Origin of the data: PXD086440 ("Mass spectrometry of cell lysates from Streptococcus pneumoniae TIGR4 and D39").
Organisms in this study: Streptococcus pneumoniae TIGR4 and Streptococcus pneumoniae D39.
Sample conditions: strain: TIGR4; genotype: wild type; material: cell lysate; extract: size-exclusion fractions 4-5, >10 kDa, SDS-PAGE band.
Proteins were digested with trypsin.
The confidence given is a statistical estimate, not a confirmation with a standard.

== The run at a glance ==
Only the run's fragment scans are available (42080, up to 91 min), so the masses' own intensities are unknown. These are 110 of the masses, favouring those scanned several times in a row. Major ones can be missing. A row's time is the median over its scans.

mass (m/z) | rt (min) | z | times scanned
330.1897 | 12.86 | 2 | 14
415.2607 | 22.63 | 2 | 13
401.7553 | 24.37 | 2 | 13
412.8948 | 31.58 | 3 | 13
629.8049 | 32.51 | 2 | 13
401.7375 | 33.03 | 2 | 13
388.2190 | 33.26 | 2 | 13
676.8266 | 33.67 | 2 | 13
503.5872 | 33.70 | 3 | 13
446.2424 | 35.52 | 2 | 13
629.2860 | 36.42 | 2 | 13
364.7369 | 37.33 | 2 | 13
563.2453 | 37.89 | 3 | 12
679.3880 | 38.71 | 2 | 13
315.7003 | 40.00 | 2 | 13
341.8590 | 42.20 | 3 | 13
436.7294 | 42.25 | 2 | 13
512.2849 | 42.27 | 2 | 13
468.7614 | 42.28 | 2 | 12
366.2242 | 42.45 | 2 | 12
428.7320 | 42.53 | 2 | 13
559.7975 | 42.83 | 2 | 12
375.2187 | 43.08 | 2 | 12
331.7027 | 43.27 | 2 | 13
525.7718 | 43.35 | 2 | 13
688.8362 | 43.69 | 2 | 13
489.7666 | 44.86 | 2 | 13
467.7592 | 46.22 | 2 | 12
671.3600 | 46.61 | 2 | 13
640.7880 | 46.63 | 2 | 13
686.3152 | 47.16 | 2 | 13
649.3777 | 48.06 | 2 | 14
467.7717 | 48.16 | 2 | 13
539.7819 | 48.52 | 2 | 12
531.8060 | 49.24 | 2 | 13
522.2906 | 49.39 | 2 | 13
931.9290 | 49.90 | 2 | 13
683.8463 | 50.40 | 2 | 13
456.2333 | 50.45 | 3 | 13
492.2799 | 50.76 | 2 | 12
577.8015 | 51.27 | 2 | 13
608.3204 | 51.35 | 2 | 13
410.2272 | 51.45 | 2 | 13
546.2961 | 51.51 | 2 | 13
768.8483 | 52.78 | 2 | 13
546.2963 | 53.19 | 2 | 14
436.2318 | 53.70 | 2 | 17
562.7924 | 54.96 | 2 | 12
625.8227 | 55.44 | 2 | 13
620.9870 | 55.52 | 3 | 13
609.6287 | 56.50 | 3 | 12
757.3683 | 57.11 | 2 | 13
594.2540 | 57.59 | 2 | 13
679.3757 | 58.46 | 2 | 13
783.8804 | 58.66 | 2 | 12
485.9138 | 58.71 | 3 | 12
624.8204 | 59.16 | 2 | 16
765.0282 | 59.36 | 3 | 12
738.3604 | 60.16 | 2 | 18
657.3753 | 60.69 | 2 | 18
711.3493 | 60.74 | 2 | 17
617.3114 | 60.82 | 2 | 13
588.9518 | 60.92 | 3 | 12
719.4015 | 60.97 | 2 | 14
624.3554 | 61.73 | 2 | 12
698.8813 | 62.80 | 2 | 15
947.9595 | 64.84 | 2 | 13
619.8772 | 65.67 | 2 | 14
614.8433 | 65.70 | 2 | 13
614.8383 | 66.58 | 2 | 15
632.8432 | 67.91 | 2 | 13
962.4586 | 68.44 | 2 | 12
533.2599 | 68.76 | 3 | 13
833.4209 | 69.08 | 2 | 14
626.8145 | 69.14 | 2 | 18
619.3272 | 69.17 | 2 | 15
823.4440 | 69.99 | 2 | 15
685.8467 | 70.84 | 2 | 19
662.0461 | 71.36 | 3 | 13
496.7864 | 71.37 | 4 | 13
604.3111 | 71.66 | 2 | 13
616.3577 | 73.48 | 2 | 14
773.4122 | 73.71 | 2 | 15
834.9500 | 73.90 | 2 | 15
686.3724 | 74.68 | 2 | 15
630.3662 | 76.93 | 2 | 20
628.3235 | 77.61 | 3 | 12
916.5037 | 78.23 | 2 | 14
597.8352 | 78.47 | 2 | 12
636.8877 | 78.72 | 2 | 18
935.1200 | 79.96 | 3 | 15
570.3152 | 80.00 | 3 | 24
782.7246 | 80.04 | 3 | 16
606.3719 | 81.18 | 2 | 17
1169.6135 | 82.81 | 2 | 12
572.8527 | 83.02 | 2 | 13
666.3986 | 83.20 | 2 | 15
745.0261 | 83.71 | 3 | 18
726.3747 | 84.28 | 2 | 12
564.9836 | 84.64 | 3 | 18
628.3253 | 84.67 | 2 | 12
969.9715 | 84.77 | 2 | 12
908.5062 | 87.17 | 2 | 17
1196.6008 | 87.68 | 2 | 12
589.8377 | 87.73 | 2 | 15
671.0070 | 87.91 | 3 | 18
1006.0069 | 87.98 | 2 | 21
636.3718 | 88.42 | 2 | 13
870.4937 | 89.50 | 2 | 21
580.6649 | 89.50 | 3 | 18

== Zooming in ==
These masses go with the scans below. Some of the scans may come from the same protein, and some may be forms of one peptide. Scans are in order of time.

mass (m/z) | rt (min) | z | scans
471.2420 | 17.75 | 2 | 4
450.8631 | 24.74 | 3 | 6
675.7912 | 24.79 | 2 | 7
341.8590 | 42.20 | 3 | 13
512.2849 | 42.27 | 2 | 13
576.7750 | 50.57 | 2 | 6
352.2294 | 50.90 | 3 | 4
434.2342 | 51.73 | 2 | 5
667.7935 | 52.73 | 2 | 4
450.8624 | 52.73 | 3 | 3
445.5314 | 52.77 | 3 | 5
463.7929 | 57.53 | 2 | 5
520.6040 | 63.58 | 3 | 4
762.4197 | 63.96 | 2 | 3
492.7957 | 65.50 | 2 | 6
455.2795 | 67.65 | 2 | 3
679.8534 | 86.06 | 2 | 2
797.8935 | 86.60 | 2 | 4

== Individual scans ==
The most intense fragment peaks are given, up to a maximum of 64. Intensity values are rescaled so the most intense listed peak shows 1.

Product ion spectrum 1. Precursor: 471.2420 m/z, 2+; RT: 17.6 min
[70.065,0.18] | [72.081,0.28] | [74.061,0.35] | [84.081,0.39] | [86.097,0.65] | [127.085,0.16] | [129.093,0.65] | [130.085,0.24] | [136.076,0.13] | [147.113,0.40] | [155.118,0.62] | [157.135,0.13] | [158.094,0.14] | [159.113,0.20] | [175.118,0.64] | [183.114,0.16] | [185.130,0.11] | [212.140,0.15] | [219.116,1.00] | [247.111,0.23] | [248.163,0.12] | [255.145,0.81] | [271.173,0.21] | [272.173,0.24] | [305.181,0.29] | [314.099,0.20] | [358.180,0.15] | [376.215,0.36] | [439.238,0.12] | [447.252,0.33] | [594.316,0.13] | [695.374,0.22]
Candidates:
1. M(ox)VTFAAGTK 0.99
From: Asparagine--tRNA ligase (asnS, Q97PR0)
Matched peaks:
y1+ 147.113
y2+ 248.163
y3+ 305.181
y4+ 376.215
y5+ 447.252
y6+ 594.316
y7+ 695.374
b2+ 247.111
y1-NH3+ 130.085
b2-CH4SO+ 183.114
a2+ 219.116
p-CH4SO++ 439.238
immonium V 72.081
immonium T 74.061
immonium K-NH3 84.081

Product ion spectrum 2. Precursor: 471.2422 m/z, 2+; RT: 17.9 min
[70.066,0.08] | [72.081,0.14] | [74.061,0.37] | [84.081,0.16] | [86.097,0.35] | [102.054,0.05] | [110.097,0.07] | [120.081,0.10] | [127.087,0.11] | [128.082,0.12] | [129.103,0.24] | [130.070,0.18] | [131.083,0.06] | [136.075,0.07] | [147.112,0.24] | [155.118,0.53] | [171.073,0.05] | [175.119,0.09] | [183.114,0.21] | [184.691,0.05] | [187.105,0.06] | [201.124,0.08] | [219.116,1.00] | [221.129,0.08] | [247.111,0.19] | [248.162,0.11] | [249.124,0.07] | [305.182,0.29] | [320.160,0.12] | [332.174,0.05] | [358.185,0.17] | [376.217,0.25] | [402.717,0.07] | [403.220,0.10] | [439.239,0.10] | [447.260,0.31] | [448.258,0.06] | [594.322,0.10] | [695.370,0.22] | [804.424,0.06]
The same precursor as scan 1 and at about the same time. Recurring here: scan 1's b2+, y1+, y2+, y3+, y4+, y5+, y6+ and y7+.
Candidates:
1. M(ox)VTFAAGTK 0.99
From: Asparagine--tRNA ligase (asnS, Q97PR0)
Matched peaks:
y1+ 147.112
y2+ 248.162
y3+ 305.182
y4+ 376.217
y5+ 447.260
y6+ 594.322
y7+ 695.370
b2+ 247.111
y1-H2O+ 129.103
b2-CH4SO+ 183.114
a2+ 219.116
a3+ 320.160
p-CH4SO++ 439.239
int. VT 201.124
int. TF-CO 221.129
int. TF 249.124
immonium V 72.081
immonium T 74.061
immonium K-NH3 84.081
immonium F 120.081

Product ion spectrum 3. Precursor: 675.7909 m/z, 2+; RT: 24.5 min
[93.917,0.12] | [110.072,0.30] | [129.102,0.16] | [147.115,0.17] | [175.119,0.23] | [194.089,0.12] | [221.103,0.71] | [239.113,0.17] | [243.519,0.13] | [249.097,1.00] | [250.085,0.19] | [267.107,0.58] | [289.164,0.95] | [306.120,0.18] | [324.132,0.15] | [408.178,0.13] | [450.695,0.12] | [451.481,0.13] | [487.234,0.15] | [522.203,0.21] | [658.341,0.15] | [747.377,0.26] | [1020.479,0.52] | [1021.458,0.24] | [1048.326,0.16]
Candidates:
1. EHGTDFLM(ox)DNR 0.90
From: Asparagine--tRNA ligase (asnS, Q97PR0)
Matched peaks:
y1+ 175.119
y2+ 289.164
b2+ 267.107
b3+ 324.132
y6-CH4SO+ 747.377
y9-CH4SO+ 1020.479
b2-H2O+ 249.097
b3-H2O+ 306.120
b5-H2O+ 522.203
a2+ 239.113
immonium H 110.072

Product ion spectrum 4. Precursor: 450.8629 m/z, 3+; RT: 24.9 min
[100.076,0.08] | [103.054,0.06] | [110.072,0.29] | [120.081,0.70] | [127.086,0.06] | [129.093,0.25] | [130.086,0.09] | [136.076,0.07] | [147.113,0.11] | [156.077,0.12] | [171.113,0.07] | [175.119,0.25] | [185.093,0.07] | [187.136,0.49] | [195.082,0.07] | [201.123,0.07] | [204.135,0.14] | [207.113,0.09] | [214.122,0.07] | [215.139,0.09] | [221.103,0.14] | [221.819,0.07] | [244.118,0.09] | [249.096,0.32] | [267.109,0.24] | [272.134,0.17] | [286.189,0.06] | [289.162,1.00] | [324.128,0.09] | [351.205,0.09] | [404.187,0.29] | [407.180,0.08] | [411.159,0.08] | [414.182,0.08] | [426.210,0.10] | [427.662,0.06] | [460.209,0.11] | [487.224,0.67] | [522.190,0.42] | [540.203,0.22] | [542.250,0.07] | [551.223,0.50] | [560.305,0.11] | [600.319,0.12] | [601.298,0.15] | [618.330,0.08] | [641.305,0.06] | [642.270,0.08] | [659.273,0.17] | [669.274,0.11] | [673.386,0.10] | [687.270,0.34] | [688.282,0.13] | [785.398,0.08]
The same neutral mass as scan 3, at another charge and at about the same time. Recurring here: scan 3's b2+, b3+, y1+ and y2+.
Candidates:
1. EHGTDFLM(ox)DNR 0.99
From: Asparagine--tRNA ligase (asnS, Q97PR0)
Matched peaks:
y1+ 175.119
y2+ 289.162
y3+ 404.187
y4+ 551.223
b2+ 267.109
b3+ 324.128
b5+ 540.203
b6+ 687.270
y2-NH3+ 272.134
y4-CH4SO+ 487.224
b2-H2O+ 249.096
b5-H2O+ 522.190
a6+ 659.273
int. HGTD 411.159
immonium H 110.072
immonium F 120.081

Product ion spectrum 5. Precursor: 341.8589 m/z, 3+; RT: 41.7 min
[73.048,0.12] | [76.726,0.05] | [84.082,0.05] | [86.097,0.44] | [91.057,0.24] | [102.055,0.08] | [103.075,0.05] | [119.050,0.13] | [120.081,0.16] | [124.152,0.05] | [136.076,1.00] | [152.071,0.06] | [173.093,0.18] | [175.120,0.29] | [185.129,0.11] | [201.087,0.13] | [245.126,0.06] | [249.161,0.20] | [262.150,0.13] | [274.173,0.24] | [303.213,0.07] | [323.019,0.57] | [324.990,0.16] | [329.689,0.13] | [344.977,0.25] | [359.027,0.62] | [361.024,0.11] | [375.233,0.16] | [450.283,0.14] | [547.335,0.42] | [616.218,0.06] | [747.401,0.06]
Candidates:
1. YIAEPFKR 0.99
From: Asparagine--tRNA ligase (asnS, Q97PR0)
Matched peaks:
y1+ 175.120
y2+ 303.213
y3+ 450.283
y4+ 547.335
y4++ 274.173
y6+ 747.401
y5-H2O++ 329.689
a2+ 249.161
int. AE-CO 173.093
int. IA 185.129
int. AE 201.087
immonium K-NH3 84.082
immonium L/I 86.097
immonium E 102.055
immonium F 120.081
immonium Y 136.076

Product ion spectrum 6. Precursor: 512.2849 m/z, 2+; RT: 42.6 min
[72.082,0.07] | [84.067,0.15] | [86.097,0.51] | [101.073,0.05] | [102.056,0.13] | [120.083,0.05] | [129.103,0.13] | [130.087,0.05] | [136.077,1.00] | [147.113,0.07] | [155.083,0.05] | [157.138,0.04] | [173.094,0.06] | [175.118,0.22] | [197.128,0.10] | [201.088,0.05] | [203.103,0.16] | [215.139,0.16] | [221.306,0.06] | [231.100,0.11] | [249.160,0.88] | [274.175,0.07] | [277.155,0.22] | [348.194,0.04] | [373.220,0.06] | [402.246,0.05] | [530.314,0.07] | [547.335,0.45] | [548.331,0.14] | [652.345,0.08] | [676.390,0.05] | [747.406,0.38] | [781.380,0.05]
The same neutral mass as scan 5, at another charge. Recurring here: scan 5's y1+, y4+, y4++ and y6+.
Candidates:
1. YIAEPFKR 0.95
From: Asparagine--tRNA ligase (asnS, Q97PR0)
Matched peaks:
y1+ 175.118
y4+ 547.335
y4++ 274.175
y5+ 676.390
y6+ 747.406
b2+ 277.155
b3+ 348.194
y4-NH3+ 530.314
a2+ 249.160
int. AE-CO 173.094
int. AE 201.088
immonium L/I 86.097
immonium E 102.056
immonium F 120.083
immonium Y 136.077

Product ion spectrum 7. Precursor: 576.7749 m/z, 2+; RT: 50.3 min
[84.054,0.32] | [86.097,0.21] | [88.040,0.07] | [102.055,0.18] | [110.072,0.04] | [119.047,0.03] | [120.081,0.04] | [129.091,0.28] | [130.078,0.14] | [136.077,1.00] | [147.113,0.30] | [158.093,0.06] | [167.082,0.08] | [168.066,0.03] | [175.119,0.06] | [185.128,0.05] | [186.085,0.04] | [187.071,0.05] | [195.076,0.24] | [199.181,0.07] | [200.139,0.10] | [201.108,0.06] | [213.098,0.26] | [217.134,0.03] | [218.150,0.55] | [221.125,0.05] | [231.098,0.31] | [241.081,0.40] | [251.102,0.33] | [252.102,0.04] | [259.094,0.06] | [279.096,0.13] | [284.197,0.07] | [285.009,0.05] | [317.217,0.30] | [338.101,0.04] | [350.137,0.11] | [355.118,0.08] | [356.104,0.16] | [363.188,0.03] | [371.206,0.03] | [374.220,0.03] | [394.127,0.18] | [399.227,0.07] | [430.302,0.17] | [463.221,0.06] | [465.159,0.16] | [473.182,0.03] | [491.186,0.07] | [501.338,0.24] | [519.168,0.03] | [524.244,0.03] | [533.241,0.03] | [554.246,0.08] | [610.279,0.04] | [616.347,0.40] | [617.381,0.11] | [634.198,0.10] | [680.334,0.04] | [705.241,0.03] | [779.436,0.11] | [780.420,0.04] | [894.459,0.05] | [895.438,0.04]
Candidates:
1. EEDYDALVAK 0.99
From: Asparagine--tRNA ligase (asnS, Q97PR0)
Matched peaks:
y1+ 147.113
y2+ 218.150
y3+ 317.217
y4+ 430.302
y5+ 501.338
y7+ 779.436
y8+ 894.459
b2+ 259.094
y2-H2O+ 200.139
b2-H2O+ 241.081
b3-H2O+ 356.104
b4-H2O+ 519.168
b5-H2O+ 634.198
b6-H2O+ 705.241
a1+ 102.055
a2+ 231.098
int. AL 185.128
int. DA 187.071
int. DY-CO 251.102
int. DY 279.096
int. ALV 284.197
int. YDA 350.137
int. DYD 394.127
int. YDAL 463.221
int. DYDA 465.159
immonium L/I 86.097
immonium D 88.040
immonium Y 136.077

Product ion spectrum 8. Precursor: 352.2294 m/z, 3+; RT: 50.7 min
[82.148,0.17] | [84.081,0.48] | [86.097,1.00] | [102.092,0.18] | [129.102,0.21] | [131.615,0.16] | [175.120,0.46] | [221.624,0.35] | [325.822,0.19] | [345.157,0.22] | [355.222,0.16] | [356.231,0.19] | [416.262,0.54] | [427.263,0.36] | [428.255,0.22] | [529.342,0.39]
Candidates:
1. KQVAVLQIR 0.99
From: Asparagine--tRNA ligase (asnS, Q97PR0)
Matched peaks:
y1+ 175.120
y3+ 416.262
y4+ 529.342
b3+ 356.231
b4+ 427.263
immonium K-NH3 84.081
immonium L/I 86.097

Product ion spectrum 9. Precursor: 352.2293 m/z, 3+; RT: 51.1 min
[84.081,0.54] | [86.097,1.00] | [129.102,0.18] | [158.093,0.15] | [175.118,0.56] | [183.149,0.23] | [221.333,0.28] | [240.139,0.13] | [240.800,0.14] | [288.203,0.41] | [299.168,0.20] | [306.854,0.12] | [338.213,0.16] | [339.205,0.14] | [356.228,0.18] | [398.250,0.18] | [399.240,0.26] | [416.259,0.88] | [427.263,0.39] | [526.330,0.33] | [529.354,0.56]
Same precursor as scan 8 and at about the same time. Shared peaks include scan 8's b3+, b4+, y1+, y3+ and y4+.
Candidates:
1. KQVAVLQIR 0.99
From: Asparagine--tRNA ligase (asnS, Q97PR0)
Matched peaks:
y1+ 175.118
y2+ 288.203
y3+ 416.259
y4+ 529.354
b3+ 356.228
b4+ 427.263
b5+ 526.330
y1-NH3+ 158.093
y3-H2O+ 398.250
y3-NH3+ 399.240
b3-H2O+ 338.213
b3-NH3+ 339.205
int. QVA 299.168
immonium K-NH3 84.081
immonium L/I 86.097

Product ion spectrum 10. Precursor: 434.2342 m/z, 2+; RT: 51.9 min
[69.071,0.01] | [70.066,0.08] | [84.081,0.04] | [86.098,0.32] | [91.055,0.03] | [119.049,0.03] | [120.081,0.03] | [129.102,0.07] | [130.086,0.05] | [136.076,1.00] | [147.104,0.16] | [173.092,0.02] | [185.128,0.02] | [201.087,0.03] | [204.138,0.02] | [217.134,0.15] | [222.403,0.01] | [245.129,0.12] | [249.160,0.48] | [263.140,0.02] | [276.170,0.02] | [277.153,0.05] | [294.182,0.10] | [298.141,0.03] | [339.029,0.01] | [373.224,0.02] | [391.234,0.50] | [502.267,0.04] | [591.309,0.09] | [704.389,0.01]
Compared with scan 5, the neutral mass is about 156.10 Da lighter. Moved by the same mass: scan 5's y3+ to 294.182 (y2+ here), y4+ to 391.234 (y3+ here), y6+ to 591.309 (y5+ here).
Candidates:
1. YIAEPFK 0.98
From: Asparagine--tRNA ligase (asnS, Q97PR0)
Matched peaks:
y2+ 294.182
y3+ 391.234
y5+ 591.309
y6+ 704.389
b2+ 277.153
y1-H2O+ 129.102
y1-NH3+ 130.086
y2-H2O+ 276.170
y3-H2O+ 373.224
y4-H2O+ 502.267
a2+ 249.160
int. AE-CO 173.092
int. IA 185.128
int. AE 201.087
int. PF-CO 217.134
int. PF 245.129
int. AEP 298.141
immonium P 70.066
immonium K-NH3 84.081
immonium L/I 86.098
immonium F 120.081
immonium Y 136.076

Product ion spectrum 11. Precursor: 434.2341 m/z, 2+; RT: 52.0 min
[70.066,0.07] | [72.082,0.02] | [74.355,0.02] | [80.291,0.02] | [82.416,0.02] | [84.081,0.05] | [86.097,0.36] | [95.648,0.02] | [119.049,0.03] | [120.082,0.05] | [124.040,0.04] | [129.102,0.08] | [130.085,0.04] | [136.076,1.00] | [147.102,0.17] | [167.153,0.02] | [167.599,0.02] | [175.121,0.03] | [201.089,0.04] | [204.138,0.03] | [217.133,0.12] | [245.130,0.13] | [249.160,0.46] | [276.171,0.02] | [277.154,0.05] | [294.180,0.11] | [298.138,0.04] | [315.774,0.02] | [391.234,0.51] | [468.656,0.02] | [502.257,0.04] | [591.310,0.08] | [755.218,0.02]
The same precursor as scan 10 and at about the same time. Shared peaks include that scan's b2+, y2+, y3+ and y5+.
Candidates:
1. YIAEPFK 0.80
From: Asparagine--tRNA ligase (asnS, Q97PR0), if the peptide is right
Matched peaks:
y2+ 294.180
y3+ 391.234
y5+ 591.310
b2+ 277.154
y1-H2O+ 129.102
y1-NH3+ 130.085
y2-H2O+ 276.171
y4-H2O+ 502.257
a2+ 249.160
int. AE 201.089
int. PF-CO 217.133
int. PF 245.130
int. AEP 298.138
immonium P 70.066
immonium K-NH3 84.081
immonium L/I 86.097
immonium F 120.082
immonium Y 136.076

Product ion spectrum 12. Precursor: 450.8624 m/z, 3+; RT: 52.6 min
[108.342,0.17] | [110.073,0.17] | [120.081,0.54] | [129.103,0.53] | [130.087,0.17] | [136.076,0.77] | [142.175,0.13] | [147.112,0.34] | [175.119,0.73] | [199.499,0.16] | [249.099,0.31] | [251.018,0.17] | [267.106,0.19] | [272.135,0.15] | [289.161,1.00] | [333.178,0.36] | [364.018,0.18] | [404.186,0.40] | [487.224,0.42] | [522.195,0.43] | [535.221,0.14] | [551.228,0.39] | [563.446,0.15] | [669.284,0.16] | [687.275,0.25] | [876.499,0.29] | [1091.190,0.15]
Same precursor as scan 4, but 28 min later. The peaks in common include that scan's b2+, b6+, y1+, y2+, y3+ and y4+.
Candidates:
1. EHGTDFLM(ox)DNR 0.99
From: Asparagine--tRNA ligase (asnS, Q97PR0)
Matched peaks:
y1+ 175.119
y2+ 289.161
y3+ 404.186
y4+ 551.228
b2+ 267.106
b6+ 687.275
y2-NH3+ 272.135
y4-CH4SO+ 487.224
b2-H2O+ 249.099
b5-H2O+ 522.195
immonium H 110.073
immonium F 120.081

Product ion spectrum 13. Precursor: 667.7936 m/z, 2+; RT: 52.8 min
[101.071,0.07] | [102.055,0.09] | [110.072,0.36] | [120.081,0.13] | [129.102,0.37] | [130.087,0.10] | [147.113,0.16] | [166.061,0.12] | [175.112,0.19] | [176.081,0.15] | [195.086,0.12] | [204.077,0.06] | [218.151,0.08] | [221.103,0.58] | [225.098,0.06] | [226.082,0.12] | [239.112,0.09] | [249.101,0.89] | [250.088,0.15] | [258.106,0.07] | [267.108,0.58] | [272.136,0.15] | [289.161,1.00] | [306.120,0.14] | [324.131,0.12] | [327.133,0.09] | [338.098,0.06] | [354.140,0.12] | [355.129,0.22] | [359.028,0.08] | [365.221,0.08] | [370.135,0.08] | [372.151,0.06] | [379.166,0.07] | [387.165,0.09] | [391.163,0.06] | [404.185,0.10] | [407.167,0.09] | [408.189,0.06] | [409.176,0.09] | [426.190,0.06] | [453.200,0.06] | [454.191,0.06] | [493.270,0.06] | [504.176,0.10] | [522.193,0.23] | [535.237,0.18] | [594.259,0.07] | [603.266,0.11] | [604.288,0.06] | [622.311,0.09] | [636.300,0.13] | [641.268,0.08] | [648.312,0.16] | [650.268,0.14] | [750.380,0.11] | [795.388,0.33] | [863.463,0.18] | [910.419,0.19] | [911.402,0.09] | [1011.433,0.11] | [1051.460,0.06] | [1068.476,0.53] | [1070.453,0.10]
Compared with scan 12, this peptide measures about 15.99 Da lighter. Recurring here: scan 12's b2+, y2+ and y3+. Moved by the same mass: scan 12's y4+ to 535.237.
Candidates:
1. EHGTDFLMDNR 0.99
From: Asparagine--tRNA ligase (asnS, Q97PR0)
Matched peaks:
y2+ 289.161
y3+ 404.185
y4+ 535.237
y5+ 648.312
y6+ 795.388
y7+ 910.419
y9+ 1068.476
y10++ 603.266
b2+ 267.108
b3+ 324.131
y2-NH3+ 272.136
y3-NH3+ 387.165
y9-NH3+ 1051.460
y10-H2O++ 594.259
b2-H2O+ 249.101
b3-H2O+ 306.120
b4-H2O+ 407.167
b5-H2O+ 522.193
a1+ 102.055
a2+ 239.112
int. HG 195.086
immonium H 110.072
immonium F 120.081

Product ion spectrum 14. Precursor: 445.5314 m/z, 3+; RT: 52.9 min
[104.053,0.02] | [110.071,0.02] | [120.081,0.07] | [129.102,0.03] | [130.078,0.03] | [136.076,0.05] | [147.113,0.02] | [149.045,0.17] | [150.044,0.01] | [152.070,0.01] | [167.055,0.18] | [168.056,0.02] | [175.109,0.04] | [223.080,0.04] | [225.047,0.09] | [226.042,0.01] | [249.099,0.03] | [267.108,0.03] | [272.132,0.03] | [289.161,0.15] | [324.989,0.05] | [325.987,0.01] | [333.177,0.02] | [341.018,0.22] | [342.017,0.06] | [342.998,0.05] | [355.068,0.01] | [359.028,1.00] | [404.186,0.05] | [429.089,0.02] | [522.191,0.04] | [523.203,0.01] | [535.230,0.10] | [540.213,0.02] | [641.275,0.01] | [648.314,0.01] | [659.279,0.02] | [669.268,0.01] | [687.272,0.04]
Same neutral mass as scan 13, in a different charge state and at about the same time. The peaks in common include scan 13's b2+, y2+, y3+, y4+ and y5+.
Candidates:
1. EHGTDFLMDNR 0.99
From: Asparagine--tRNA ligase (asnS, Q97PR0)
Matched peaks:
y2+ 289.161
y3+ 404.186
y4+ 535.230
y5+ 648.314
b2+ 267.108
b5+ 540.213
b6+ 687.272
y2-NH3+ 272.132
b2-H2O+ 249.099
b5-H2O+ 522.191
b6-H2O+ 669.268
a6+ 659.279
immonium M 104.053
immonium H 110.071
immonium F 120.081

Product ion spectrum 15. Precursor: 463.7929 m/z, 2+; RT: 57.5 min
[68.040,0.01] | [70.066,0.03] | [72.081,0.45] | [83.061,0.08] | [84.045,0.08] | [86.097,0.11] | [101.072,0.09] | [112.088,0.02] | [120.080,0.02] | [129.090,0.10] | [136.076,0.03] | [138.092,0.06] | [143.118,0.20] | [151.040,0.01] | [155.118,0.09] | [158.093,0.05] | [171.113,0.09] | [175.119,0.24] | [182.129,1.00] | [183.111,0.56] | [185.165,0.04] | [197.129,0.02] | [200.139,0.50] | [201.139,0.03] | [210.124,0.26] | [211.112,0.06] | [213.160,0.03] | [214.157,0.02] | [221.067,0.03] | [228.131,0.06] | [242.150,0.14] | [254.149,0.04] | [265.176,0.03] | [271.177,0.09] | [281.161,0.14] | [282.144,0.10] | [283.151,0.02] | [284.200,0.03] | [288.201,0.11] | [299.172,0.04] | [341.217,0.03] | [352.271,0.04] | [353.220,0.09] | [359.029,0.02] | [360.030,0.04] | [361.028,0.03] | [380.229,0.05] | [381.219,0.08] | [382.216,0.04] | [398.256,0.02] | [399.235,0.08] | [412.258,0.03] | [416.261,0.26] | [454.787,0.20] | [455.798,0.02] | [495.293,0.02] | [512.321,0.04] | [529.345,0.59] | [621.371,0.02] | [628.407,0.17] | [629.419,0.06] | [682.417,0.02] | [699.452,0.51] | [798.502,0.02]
Relative to scan 9, the neutral mass is about 128.09 Da lighter. Recurring here: scan 9's y1+, y2+, y3+ and y4+. Moved by the same mass: that scan's b3+ to 228.131 (b2+ here), b4+ to 299.172 (b3+ here).
Candidates:
1. QVAVLQIR 0.99
From: Asparagine--tRNA ligase (asnS, Q97PR0)
Matched peaks:
y1+ 175.119
y2+ 288.201
y3+ 416.261
y4+ 529.345
y4++ 265.176
y5+ 628.407
y6+ 699.452
b2+ 228.131
b3+ 299.172
y1-NH3+ 158.093
y3-NH3+ 399.235
y4-NH3+ 512.321
y6-NH3+ 682.417
b2-H2O+ 210.124
b3-H2O+ 281.161
b3-NH3+ 282.144
b4-H2O+ 380.229
b4-NH3+ 381.219
b6-H2O+ 621.371
a1+ 101.072
a2+ 200.139
a3+ 271.177
p-H2O++ 454.787
int. VA-CO 143.118
int. VA 171.113
int. VL-CO 185.165
int. VL 213.160
int. LQ 242.150
int. VLQ 341.217
int. AVLQ 412.258
immonium V 72.081
immonium Q-NH3 84.045
immonium L/I 86.097
immonium R-NH3 112.088

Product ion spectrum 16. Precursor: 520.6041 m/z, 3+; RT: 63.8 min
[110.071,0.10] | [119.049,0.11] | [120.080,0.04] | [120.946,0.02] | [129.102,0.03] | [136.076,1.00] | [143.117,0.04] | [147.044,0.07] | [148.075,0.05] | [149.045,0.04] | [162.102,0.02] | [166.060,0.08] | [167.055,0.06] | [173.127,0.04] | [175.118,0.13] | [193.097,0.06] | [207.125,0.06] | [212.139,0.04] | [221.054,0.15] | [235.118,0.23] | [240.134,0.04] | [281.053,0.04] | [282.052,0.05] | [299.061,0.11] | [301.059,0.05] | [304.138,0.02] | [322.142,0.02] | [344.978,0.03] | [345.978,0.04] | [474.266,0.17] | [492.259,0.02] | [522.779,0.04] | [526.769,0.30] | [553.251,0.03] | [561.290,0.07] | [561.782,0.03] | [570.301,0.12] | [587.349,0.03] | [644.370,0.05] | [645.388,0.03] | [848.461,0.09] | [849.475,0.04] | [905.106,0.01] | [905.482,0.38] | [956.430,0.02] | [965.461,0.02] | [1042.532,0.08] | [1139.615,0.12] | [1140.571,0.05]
Candidates:
1. YGTVPHGGFGIGIER 0.99
From: Asparagine--tRNA ligase (asnS, Q97PR0)
Matched peaks:
y1+ 175.118
y4+ 474.266
y5+ 587.349
y6+ 644.370
y8+ 848.461
y9+ 905.482
y10+ 1042.532
y11++ 570.301
b3+ 322.142
y11-H2O++ 561.290
y11-NH3++ 561.782
a2+ 193.097
int. PH-CO 207.125
int. PH 235.118
int. PHGGFG 553.251
immonium H 110.071
immonium F 120.080
immonium Y 136.076

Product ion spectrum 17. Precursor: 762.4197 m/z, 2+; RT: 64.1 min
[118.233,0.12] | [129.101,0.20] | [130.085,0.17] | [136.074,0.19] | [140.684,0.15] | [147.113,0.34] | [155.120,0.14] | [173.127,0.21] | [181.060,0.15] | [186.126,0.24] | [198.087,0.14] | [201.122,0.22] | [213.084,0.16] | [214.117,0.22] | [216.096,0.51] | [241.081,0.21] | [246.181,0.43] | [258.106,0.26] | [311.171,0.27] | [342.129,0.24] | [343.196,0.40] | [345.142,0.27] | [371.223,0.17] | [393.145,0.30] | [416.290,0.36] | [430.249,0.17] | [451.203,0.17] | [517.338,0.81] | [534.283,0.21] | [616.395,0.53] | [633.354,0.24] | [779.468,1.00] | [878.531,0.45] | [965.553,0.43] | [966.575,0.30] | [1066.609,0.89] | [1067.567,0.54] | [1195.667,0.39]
Candidates:
1. LSQETSVYVTGIVK 0.99
From: Asparagine--tRNA ligase (asnS, Q97PR0)
Matched peaks:
y1+ 147.113
y2+ 246.181
y4+ 416.290
y5+ 517.338
y6+ 616.395
y7+ 779.468
y8+ 878.531
y9+ 965.553
y10+ 1066.609
y11+ 1195.667
b2+ 201.122
y1-H2O+ 129.101
y1-NH3+ 130.085
b3-H2O+ 311.171
a2+ 173.127
int. SQ-H2O 198.087
int. SQ 216.096
int. SQE 345.142
immonium Y 136.074

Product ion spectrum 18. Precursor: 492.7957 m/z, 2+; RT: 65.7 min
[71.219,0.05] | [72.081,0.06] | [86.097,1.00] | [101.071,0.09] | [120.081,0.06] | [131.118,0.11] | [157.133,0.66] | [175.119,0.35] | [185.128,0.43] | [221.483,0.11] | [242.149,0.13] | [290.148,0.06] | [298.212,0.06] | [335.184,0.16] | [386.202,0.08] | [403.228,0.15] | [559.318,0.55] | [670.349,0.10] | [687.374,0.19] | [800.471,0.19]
Candidates:
1. ALLQGVLDR 0.99
From: Asparagine--tRNA ligase (asnS, Q97PR0)
Matched peaks:
y1+ 175.119
y2+ 290.148
y3+ 403.228
y5+ 559.318
y6+ 687.374
y7+ 800.471
b2+ 185.128
b3+ 298.212
y3-NH3+ 386.202
y6-NH3+ 670.349
y6-H2O++ 335.184
a2+ 157.133
int. LQ 242.149
immonium V 72.081
immonium L/I 86.097
immonium Q 101.071

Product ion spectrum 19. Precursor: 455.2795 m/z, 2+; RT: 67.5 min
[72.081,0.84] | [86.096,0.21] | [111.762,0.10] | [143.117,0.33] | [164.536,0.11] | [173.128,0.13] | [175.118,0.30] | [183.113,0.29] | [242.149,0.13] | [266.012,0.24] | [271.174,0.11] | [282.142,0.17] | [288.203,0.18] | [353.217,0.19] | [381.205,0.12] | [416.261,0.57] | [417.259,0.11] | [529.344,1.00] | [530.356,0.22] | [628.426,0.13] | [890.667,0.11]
Against scan 15, this peptide measures about 17.03 Da lighter. Recurring here: that scan's y1+, y2+, y3+ and y4+. Shifted by that mass: that scan's b3+ to 282.142.
Candidates:
1. (pyro)-QVAVLQIR 0.99
From: Asparagine--tRNA ligase (asnS, Q97PR0)
Matched peaks:
y1+ 175.118
y2+ 288.203
y3+ 416.261
y4+ 529.344
b3+ 282.142
y2-NH3+ 271.174
a2+ 183.113
int. LQ 242.149
immonium V 72.081
immonium L/I 86.096

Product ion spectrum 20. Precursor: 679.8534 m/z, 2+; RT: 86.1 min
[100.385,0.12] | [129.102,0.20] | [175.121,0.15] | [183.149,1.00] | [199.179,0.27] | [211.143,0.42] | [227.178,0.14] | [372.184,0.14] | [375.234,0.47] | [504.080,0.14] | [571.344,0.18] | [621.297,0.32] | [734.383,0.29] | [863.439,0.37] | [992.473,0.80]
Candidates:
1. GVPIEEIMDSIR 0.60
2. GVPLEEIMDSIR 0.35
From: Glucan 1,6-alpha-glucosidase (dexB, Q54796)
Matched peaks (top candidate):
y1+ 175.121
y3+ 375.234
y5+ 621.297
y6+ 734.383
y7+ 863.439
y8+ 992.473
a2+ 129.102
int. PI-CO 183.149
int. PI 211.143

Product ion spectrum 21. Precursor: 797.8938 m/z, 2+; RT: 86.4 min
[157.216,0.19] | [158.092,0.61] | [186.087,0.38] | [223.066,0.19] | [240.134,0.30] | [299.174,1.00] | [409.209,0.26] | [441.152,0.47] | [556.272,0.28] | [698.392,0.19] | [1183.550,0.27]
Candidates:
1. NAIIYATYEFFDK 0.90
From: Asparagine--tRNA ligase (asnS, Q97PR0)
Matched peaks:
y3+ 409.209
y4+ 556.272
y9+ 1183.550
b2+ 186.087
b3+ 299.174
a2+ 158.092

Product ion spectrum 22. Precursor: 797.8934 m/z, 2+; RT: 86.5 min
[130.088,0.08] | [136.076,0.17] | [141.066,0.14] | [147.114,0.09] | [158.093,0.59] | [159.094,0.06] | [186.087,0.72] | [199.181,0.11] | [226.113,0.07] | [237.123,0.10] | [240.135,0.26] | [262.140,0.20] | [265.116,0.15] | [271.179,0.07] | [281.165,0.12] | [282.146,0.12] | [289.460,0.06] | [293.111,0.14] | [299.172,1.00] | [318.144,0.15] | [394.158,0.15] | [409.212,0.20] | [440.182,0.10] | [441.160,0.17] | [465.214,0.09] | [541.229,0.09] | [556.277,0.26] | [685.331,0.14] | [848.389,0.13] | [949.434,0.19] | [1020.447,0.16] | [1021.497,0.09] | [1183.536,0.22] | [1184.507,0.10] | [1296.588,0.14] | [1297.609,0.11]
The same precursor as scan 21 and at about the same time. Shared peaks include that scan's b2+, b3+, y3+, y4+ and y9+.
Candidates:
1. NAIIYATYEFFDK 0.99
From: Asparagine--tRNA ligase (asnS, Q97PR0)
Matched peaks:
y1+ 147.114
y2+ 262.140
y3+ 409.212
y4+ 556.277
y5+ 685.331
y6+ 848.389
y7+ 949.434
y8+ 1020.447
y9+ 1183.536
b2+ 186.087
b3+ 299.172
y1-NH3+ 130.088
b3-H2O+ 281.165
b3-NH3+ 282.146
b9-H2O+ 1021.497
a2+ 158.093
a3+ 271.179
int. YEF 440.182
int. TYEF 541.229
immonium Y 136.076
a2+ 13C 159.094

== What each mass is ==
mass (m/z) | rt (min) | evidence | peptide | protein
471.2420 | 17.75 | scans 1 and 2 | M(ox)VTFAAGTK | asnS
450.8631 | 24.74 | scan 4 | EHGTDFLM(ox)DNR | asnS
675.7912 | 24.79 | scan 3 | EHGTDFLM(ox)DNR | asnS
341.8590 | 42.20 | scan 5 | YIAEPFKR | asnS
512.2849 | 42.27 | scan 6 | YIAEPFKR | asnS
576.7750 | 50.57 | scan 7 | EEDYDALVAK | asnS
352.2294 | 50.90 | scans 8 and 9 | KQVAVLQIR | asnS
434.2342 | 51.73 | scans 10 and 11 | YIAEPFK | asnS
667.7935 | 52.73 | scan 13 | EHGTDFLMDNR | asnS
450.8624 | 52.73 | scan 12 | EHGTDFLM(ox)DNR | asnS
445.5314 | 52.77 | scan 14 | EHGTDFLMDNR | asnS
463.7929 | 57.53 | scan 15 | QVAVLQIR | asnS
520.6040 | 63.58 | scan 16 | YGTVPHGGFGIGIER | asnS
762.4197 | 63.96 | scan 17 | LSQETSVYVTGIVK | asnS
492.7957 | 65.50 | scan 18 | ALLQGVLDR | asnS
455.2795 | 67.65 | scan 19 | (pyro)-QVAVLQIR | asnS
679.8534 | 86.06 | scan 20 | GVPIEEIMDSIR (I or L uncertain) | dexB
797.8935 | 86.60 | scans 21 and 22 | NAIIYATYEFFDK | asnS

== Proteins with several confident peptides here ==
- Scans 1, 2, 3, 4, 5, 6, 7, 8, 9, 10, 12, 13, 14, 15, 16, 17, 18, 19, 21 and 22: 11 peptides of Asparagine--tRNA ligase (asnS, Q97PR0). These scans cover residues 73-86, 117-127, 135-156, 254-262, 280-287, 378-387 and 407-430 of its 447 residues. Scan 11 may belong here too.